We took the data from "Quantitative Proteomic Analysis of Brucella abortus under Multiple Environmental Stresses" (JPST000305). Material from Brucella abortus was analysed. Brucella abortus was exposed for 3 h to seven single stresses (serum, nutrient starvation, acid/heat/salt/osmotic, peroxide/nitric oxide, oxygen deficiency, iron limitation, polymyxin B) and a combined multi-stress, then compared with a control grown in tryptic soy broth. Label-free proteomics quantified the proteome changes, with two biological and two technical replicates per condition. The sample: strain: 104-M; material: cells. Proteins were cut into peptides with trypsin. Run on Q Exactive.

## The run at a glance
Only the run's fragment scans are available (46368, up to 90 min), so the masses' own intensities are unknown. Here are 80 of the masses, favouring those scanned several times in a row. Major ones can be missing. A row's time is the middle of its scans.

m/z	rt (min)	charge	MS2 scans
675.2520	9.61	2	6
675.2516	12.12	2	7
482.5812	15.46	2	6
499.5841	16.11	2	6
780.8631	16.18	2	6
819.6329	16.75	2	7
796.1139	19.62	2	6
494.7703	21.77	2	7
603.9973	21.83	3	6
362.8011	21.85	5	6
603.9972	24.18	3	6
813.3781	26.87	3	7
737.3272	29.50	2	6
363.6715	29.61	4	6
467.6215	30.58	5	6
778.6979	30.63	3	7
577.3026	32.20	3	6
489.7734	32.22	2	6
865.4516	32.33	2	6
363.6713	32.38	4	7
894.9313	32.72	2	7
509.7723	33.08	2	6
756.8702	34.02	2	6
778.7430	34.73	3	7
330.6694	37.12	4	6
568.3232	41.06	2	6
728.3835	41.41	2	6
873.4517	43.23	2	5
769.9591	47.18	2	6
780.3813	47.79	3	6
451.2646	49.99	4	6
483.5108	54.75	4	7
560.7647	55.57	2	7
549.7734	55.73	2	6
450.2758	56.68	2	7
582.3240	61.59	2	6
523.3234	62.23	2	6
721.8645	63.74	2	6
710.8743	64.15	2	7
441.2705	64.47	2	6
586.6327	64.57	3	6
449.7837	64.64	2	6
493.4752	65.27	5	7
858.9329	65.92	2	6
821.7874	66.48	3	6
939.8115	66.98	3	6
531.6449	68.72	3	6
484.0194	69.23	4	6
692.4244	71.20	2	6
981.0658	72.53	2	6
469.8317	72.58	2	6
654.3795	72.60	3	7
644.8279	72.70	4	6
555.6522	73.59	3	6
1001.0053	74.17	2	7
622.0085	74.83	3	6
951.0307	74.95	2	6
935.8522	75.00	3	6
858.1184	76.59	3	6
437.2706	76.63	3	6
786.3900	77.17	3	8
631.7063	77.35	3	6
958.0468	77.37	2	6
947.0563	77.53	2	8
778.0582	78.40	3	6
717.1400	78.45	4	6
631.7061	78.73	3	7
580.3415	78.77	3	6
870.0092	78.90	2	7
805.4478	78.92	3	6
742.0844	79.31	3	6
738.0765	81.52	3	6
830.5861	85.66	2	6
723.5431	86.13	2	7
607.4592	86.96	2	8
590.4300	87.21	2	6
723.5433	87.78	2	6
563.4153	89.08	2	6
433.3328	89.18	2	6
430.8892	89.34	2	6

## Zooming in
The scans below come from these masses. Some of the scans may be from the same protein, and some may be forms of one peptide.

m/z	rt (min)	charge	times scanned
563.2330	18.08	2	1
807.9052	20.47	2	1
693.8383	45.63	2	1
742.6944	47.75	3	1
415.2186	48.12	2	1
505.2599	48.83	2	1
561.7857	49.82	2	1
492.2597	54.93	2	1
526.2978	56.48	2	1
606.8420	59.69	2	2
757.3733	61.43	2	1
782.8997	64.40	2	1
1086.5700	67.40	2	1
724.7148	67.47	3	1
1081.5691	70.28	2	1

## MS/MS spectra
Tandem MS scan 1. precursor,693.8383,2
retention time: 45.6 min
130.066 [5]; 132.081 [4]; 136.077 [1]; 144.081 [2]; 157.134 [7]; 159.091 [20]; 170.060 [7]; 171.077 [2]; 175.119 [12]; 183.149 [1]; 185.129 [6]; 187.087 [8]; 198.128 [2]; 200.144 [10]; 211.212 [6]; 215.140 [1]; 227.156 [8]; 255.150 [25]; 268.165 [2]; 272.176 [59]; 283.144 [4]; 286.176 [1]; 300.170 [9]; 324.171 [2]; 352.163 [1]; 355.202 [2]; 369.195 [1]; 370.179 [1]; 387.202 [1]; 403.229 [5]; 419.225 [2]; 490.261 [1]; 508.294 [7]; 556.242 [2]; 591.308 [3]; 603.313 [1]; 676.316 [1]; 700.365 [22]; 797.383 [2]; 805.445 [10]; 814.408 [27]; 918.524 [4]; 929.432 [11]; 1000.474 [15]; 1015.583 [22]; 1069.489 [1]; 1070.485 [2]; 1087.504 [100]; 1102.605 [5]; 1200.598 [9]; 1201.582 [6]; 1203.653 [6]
Peptide call: WISADNPAELDR, secure, 99%
Explained peaks: Imm-W 159.091, y1 175.119, a2 272.176, b2 300.170, b3-H2O 369.195, b3 387.202, y3 403.229, y5 603.313, y6 700.365, y7-NH3 797.383, y7 814.408, y8 929.432, y9 1000.474, y10-H2O 1069.489, y10-NH3 1070.485, y10 1087.504, y11 1200.598

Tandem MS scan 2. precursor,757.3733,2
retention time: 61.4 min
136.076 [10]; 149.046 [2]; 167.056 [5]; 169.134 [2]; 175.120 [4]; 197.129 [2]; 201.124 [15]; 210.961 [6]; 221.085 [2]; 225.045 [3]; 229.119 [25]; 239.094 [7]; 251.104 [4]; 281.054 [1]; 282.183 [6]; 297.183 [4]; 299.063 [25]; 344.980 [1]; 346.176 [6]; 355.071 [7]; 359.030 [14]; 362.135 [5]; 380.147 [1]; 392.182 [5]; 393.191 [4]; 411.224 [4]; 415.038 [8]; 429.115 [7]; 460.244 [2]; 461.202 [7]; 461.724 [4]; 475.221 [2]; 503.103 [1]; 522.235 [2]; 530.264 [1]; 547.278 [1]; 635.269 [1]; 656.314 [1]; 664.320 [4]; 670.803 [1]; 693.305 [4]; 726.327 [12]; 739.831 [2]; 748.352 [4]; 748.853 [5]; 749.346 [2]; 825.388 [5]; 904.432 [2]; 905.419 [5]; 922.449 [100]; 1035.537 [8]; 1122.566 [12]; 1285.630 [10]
Peptide call: VEYSLPVGFEMSR, secure, 99%
Explained peaks: Imm-Y 136.076, int. PV-CO 169.134, y1 175.120, int. PV 197.129, a2 201.124, b2 229.119, int. YS 251.104, int. EYS-H2O 362.135, int. EYS 380.147, b3 392.182, y3 393.191, b4-H2O 461.202, y8^2 461.724, y4 522.235, int. PVGFE 530.264, y6 726.327, p-NH3^2 748.853, y7 825.388, y8-H2O 904.432, y8-NH3 905.419, y8 922.449, y9 1035.537, y10 1122.566, y11 1285.630

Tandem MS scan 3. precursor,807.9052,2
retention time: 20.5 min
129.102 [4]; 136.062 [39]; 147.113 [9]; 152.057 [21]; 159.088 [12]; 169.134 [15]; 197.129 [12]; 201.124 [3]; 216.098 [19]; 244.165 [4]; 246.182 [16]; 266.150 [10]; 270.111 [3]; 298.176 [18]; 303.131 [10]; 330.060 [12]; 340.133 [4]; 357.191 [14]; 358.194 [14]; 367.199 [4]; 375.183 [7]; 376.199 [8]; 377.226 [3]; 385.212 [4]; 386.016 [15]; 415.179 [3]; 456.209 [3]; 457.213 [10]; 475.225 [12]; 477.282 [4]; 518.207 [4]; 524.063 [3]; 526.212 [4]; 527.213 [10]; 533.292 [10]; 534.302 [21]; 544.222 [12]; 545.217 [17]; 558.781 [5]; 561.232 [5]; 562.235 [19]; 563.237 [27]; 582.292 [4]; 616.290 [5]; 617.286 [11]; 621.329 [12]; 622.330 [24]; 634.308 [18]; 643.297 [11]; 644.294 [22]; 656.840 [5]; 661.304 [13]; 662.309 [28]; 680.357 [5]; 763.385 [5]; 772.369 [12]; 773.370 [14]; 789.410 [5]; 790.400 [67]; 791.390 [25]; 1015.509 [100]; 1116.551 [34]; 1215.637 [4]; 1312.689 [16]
Peptide call: TNSPVTPSTETQQPK, secure, 99%
Explained peaks: y1-H2O 129.102, y1 147.113, b2 216.098, y2 244.165, int. PVT 298.176, b3 303.131, int. SPVT 385.212, y10^2 558.781, b6-H2O 582.292, int. PSTETQ 644.294, y12^2 656.840, y9 1015.509, y10 1116.551, y11 1215.637, y12 1312.689

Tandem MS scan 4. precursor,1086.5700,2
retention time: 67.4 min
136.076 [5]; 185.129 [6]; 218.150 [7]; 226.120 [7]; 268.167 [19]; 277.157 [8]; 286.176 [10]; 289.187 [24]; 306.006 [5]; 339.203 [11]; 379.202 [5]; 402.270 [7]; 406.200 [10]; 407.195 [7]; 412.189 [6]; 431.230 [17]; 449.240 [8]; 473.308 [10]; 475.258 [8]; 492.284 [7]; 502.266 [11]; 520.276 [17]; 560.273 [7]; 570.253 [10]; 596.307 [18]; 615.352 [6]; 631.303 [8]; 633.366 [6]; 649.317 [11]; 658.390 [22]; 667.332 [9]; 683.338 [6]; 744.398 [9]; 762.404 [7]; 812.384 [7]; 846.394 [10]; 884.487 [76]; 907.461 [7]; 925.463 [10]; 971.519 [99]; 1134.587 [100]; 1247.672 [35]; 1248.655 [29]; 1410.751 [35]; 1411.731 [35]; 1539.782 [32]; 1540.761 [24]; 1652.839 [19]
Peptide call: LATAYLEYLYSPEGQAIAAK, secure, 98%
Explained peaks: Imm-Y 136.076, b2 185.129, y2 218.150, b3-H2O 268.167, int. YL 277.157, b3 286.176, y3 289.187, b4-H2O 339.203, y4 402.270, int. YLE 406.200, int. ATAY 407.195, int. TAYL 449.240, y5 473.308, a5 492.284, b5-H2O 502.266, b5 520.276, int. PEGQAI 596.307, b6-H2O 615.352, b6 633.366, y7 658.390, b7-H2O 744.398, b7 762.404, y9 884.487, b8-H2O 907.461, b8 925.463, y10 971.519, y11 1134.587, y12 1247.672, y13 1410.751, y14 1539.782, y15 1652.839

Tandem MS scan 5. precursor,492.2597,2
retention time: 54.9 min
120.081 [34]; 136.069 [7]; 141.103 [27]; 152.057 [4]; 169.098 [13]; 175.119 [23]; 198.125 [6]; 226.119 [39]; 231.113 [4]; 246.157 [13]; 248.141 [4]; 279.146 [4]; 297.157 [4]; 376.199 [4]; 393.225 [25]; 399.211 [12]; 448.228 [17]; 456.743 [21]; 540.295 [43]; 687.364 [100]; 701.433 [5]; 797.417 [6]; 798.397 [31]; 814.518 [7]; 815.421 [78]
Peptide call: APQFFFAR, secure, 99%
Explained peaks: Imm-F 120.081, a2 141.103, b2 169.098, y1 175.119, int. PQ-CO 198.125, int. PQ 226.119, y2 246.157, b3-H2O 279.146, b3 297.157, y3-NH3 376.199, y3 393.225, y7-NH3^2 448.228, y7^2 456.743, y4 540.295, y5 687.364, y6-NH3 798.397, y6 815.421

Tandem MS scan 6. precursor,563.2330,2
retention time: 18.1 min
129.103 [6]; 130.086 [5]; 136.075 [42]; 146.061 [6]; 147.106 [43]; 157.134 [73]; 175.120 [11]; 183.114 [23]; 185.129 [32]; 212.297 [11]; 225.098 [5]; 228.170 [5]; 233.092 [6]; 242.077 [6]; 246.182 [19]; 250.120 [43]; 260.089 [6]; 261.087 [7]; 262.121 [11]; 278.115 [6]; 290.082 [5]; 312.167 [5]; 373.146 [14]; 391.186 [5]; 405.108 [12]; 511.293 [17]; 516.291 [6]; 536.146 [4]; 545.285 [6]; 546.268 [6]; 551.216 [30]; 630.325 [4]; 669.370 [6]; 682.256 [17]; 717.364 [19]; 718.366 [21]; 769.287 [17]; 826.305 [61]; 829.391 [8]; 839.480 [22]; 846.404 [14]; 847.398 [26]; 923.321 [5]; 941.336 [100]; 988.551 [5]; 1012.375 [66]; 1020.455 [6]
Peptide call: LADGSMC[+57.0215]EDK, secure, 99%
Explained peaks: y1-H2O 129.103, y1-NH3 130.086, a2 157.134, b2 185.129, int. DGS-H2O 242.077, int. DGS 260.089, int. C[+57.0215]E 290.082, y3 391.186, int. C[+57.0215]ED 405.108, int. MC[+57.0215]ED 536.146, y4 551.216, y5 682.256, y6 769.287, y7 826.305, y8-H2O 923.321, y8 941.336, y9 1012.375

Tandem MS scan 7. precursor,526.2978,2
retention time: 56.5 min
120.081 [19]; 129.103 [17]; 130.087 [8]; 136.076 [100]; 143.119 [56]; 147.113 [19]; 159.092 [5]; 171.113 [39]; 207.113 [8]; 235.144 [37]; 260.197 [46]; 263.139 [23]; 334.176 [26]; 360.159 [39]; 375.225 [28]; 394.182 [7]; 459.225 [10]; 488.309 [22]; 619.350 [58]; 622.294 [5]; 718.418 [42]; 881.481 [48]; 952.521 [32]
Peptide call: VAYVMLDLK, secure, 99%
Explained peaks: y1-H2O 129.103, y1-NH3 130.087, Imm-Y 136.076, a2 143.119, y1 147.113, b2 171.113, int. YV-CO 235.144, y2 260.197, int. YV 263.139, b3 334.176, int. MLD 360.159, y3 375.225, int. YVM 394.182, int. VMLD 459.225, y4 488.309, y5 619.350, y6 718.418, y7 881.481, y8 952.521

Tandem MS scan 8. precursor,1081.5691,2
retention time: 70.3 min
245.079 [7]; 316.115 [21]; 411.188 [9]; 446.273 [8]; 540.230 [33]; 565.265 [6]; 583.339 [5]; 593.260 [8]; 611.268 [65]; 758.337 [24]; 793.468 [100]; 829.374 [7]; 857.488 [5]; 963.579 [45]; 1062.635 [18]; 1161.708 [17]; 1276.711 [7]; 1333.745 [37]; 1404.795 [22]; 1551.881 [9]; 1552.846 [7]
Peptide call: [-17.0265]-QIADEAFAGDVVGIPIHGTLR, secure, 99%
Explained peaks: int. DE 245.079, int. ADE 316.115, b4 411.188, y4 446.273, b5 540.230, b6-H2O 593.260, b6 611.268, b7 758.337, y7 793.468, b8 829.374, y9 963.579, y10 1062.635, y11 1161.708, y13 1333.745, y14 1404.795, y15 1551.881

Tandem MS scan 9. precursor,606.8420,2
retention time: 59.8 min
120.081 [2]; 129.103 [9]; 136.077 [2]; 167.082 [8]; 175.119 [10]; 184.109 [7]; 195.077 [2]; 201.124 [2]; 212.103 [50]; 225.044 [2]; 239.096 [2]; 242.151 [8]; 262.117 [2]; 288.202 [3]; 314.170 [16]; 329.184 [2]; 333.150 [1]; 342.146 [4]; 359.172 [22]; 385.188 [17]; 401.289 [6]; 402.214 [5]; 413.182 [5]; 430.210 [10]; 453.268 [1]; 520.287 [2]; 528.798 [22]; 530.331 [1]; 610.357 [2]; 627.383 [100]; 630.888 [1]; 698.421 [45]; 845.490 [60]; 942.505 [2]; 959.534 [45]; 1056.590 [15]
Peptide call: GVPNFAPEILR, secure, 99%
Explained peaks: Imm-F 120.081, a2 129.103, y1 175.119, int. PN-CO 184.109, int. PN 212.103, int. NF 262.117, y2 288.202, int. PNF 359.172, y3 401.289, int. PNFA 430.210, int. PEIL 453.268, y9-NH3^2 520.287, y9^2 528.798, y4 530.331, y5-NH3 610.357, y5 627.383, y6 698.421, y7 845.490, y8-NH3 942.505, y8 959.534, y9 1056.590

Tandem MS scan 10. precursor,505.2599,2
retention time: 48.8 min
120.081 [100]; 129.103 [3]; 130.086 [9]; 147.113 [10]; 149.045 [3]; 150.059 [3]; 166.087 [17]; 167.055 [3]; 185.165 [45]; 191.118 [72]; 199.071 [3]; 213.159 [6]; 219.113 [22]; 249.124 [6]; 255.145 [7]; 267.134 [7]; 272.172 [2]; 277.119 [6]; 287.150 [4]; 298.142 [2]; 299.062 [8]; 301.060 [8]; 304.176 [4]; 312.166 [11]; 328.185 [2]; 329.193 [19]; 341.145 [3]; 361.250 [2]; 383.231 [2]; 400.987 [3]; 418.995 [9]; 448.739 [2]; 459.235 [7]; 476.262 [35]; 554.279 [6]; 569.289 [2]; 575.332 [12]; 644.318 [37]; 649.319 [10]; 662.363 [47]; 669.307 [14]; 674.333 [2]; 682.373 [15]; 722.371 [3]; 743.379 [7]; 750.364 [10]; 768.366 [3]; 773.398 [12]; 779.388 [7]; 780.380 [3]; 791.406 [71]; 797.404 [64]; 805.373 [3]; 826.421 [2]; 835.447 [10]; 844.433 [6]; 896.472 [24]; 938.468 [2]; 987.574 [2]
Peptide call: AFESVFGPR, secure, 99%
Explained peaks: Imm-F 120.081, a2 191.118, b2 219.113, int. FE-CO 249.124, y2-NH3 255.145, y2 272.172, int. FE 277.119, y3-NH3 312.166, y3 329.193, y4-NH3 459.235, y4 476.262, y5 575.332, y6 662.363, y7-H2O 773.398, y7 791.406, y8 938.468

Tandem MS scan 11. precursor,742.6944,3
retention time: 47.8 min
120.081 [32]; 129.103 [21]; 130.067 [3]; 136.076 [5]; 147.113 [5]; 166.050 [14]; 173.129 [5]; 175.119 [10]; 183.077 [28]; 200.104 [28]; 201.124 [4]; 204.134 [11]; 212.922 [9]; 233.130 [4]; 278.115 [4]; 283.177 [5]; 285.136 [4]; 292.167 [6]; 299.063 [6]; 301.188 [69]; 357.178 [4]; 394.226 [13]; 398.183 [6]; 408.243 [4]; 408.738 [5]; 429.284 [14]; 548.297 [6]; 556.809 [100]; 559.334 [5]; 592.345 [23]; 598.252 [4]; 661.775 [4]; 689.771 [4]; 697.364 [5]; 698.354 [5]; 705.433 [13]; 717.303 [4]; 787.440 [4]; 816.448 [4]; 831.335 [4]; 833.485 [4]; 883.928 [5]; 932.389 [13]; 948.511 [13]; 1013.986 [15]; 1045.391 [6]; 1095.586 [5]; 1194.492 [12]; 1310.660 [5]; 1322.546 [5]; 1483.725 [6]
Peptide call: AQPYHFGDGGTFDQIYKPGK, secure, 99%
Explained peaks: Imm-F 120.081, y1-H2O 129.103, Imm-Y 136.076, y1 147.113, b2-NH3 183.077, b2 200.104, y2 204.134, y3-H2O 283.177, int. HF 285.136, int. YK 292.167, y3 301.188, int. DQI 357.178, int. PYH 398.183, y7-NH3^2 408.738, y4 429.284, y9^2 548.297, y5 592.345, y6 705.433, int. PYHFGD 717.303, y7 833.485, y16^2 883.928, y8 948.511, y18^2 1013.986, y9 1095.586, y12 1310.660

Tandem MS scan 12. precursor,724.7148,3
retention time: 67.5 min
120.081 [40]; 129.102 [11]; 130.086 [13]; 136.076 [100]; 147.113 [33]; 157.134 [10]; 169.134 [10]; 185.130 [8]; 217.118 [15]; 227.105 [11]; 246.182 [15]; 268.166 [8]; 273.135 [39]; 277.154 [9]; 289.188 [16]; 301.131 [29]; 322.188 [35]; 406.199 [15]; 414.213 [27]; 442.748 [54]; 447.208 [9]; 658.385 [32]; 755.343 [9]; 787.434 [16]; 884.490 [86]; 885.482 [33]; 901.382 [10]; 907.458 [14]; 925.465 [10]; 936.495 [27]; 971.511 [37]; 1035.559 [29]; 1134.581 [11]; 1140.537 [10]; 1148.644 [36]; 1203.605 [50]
The same neutral mass as scan 4, in a different charge state and at about the same time. The peaks in common include scan 4's b2, b8, y3, y7, y9, y10 and y11.
Peptide call: LATAYLEYLYSPEGQAIAAK, probable, 90%
Explained peaks: y1-H2O 129.102, y1-NH3 130.086, Imm-Y 136.076, y1 147.113, a2 157.134, b2 185.130, int. PE 227.105, b3-H2O 268.166, int. YL 277.154, y3 289.188, int. YLE 406.199, y9^2 442.748, y7 658.385, y8 787.434, y9 884.490, b8-H2O 907.458, b8 925.465, y10 971.511, y11 1134.581

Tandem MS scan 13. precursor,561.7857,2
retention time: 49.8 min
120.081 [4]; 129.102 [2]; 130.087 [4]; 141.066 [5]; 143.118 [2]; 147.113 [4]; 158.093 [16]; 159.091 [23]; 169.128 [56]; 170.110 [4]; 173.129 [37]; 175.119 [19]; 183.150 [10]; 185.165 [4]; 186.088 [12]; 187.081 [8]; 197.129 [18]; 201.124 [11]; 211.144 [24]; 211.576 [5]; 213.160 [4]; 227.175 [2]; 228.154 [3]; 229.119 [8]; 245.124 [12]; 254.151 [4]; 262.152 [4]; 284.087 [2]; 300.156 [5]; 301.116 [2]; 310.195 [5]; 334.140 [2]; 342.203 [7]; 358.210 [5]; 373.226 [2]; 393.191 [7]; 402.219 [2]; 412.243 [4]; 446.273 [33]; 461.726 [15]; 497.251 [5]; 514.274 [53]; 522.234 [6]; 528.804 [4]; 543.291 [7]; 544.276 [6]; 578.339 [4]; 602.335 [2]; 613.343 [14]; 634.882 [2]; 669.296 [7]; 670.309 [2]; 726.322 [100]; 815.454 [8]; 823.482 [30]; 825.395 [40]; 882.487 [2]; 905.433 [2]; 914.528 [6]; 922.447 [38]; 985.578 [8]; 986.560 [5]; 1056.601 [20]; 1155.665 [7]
Against scan 2, this peptide measures about 391.18 Da lighter. The peaks in common include scan 2's y1, y3, y4, y6, y7, y8 and y8^2.
Peptide call: SLPVGFEMSR, secure, 99%
Explained peaks: Imm-F 120.081, y1-NH3 158.093, a2 173.129, y1 175.119, int. LP-CO 183.150, int. PV 197.129, b2 201.124, int. LP 211.144, y2-NH3 245.124, int. PVG 254.151, y2 262.152, int. GFE 334.140, y3 393.191, y8^2 461.726, y4 522.234, y5 669.296, y6 726.322, y7 825.395, y8 922.447

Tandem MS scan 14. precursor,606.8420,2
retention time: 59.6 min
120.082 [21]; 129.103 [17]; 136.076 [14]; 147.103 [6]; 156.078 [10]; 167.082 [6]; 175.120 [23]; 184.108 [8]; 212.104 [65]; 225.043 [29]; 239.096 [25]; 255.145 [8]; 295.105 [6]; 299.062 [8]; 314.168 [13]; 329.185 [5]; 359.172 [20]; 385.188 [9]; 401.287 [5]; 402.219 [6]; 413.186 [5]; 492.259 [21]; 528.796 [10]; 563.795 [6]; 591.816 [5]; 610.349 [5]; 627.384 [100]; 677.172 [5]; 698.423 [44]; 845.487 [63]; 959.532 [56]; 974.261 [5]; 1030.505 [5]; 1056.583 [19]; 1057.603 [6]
The same precursor as scan 9 and at about the same time. The peaks in common include that scan's y1, y3, y5, y6, y7, y8, y9 and y9^2.
Peptide call: GVPNFAPEILR, secure, 99%
Explained peaks: Imm-F 120.082, a2 129.103, y1 175.120, int. PN-CO 184.108, int. PN 212.104, int. PNF 359.172, y3 401.287, y9^2 528.796, y5 627.384, y6 698.423, y7 845.487, y8 959.532, y9 1056.583

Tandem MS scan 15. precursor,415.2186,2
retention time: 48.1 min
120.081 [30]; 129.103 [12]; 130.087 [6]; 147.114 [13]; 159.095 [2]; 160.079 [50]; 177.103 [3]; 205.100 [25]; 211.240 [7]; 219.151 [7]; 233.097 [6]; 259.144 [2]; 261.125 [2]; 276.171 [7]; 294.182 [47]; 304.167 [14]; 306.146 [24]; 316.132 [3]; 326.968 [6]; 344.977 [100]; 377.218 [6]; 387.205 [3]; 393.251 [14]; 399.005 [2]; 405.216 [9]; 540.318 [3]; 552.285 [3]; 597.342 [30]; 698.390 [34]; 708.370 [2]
Peptide call: MTGFVFK, secure, 99%
Explained peaks: Imm-F 120.081, y1-H2O 129.103, y1-NH3 130.087, y1 147.114, a2 205.100, b2 233.097, y2-H2O 276.171, y2 294.182, int. GFV 304.167, int. TGF 306.146, y3 393.251, int. TGFV 405.216, y4 540.318, y5 597.342, y6 698.390

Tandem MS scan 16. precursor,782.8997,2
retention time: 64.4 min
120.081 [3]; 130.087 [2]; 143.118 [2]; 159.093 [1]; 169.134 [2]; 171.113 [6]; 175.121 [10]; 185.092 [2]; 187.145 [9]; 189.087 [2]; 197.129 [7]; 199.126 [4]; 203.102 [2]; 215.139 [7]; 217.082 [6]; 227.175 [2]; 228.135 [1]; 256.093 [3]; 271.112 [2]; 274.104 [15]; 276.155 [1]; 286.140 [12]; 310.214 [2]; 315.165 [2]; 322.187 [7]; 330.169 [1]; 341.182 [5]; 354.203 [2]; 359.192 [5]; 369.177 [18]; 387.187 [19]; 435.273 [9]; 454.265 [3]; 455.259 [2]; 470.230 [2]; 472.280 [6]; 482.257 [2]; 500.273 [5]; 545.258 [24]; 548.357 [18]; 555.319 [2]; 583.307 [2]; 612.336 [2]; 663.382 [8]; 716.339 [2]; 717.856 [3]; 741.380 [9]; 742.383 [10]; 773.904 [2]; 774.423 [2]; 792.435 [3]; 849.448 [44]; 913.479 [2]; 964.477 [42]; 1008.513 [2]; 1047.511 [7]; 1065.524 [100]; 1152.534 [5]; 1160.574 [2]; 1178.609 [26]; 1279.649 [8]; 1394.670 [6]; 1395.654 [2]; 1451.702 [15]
Peptide call: IGDTLTDGEDILFR, secure, 99%
Explained peaks: Imm-F 120.081, a2 143.118, b2 171.113, y1 175.121, int. TL-CO 187.145, int. DT-CO 189.087, int. TL-H2O 197.129, int. TL 215.139, int. DT 217.082, int. IL 227.175, int. GDT-H2O 256.093, int. GDT 274.104, b3 286.140, y2 322.187, int. DTL 330.169, a4 359.192, b4-H2O 369.177, b4 387.187, y3 435.273, a5 472.280, b5-H2O 482.257, b5 500.273, y4 548.357, b6-H2O 583.307, y5 663.382, b7 716.339, y6-H2O 774.423, y6 792.435, y7 849.448, y8 964.477, y9-H2O 1047.511, y9 1065.524, y10 1178.609, y11 1279.649, y12 1394.670, y13 1451.702

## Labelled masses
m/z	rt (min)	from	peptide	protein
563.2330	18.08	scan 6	LADGSMC[+57.0215]EDK	lipB
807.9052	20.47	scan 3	TNSPVTPSTETQQPK	lipB
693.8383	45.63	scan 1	WISADNPAELDR	prfC
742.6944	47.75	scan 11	AQPYHFGDGGTFDQIYKPGK	Sulfate ABC transporter, sulfate-binding protein (Q57FR4)
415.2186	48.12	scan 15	MTGFVFK	prfC
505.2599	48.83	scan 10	AFESVFGPR	lipB
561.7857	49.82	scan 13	SLPVGFEMSR	prfC
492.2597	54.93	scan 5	APQFFFAR	prfC
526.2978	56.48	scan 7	VAYVMLDLK	lipB
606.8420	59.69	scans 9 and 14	GVPNFAPEILR	prfC
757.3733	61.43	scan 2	VEYSLPVGFEMSR	prfC
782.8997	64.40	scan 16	IGDTLTDGEDILFR	prfC
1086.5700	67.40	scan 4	LATAYLEYLYSPEGQAIAAK	Sulfate ABC transporter, sulfate-binding protein (Q57FR4)
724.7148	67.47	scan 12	LATAYLEYLYSPEGQAIAAK	Sulfate ABC transporter, sulfate-binding protein (Q57FR4)
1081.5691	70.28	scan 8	[-17.0265]-QIADEAFAGDVVGIPIHGTLR	prfC

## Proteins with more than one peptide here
- Scans 1, 2, 5, 8, 9, 13, 14, 15 and 16: 8 peptides of Peptide chain release factor 3 (prfC, Q576Q3). These scans cover residues 286-292, 334-341, 344-389, 445-457 and 463-474 of its 525 residues.
- Scans 3, 6, 7 and 10: 4 peptides of Octanoyltransferase (lipB, Q577Y8). These scans cover residues 17-31, 129-137, 184-193 and 256-264 of its 267 residues.
- Scans 4, 11 and 12: 2 peptides of Sulfate ABC transporter, sulfate-binding protein (BruAb1_0104, Q57FR4). These scans cover residues 266-285 and 323-342 of its 342 residues.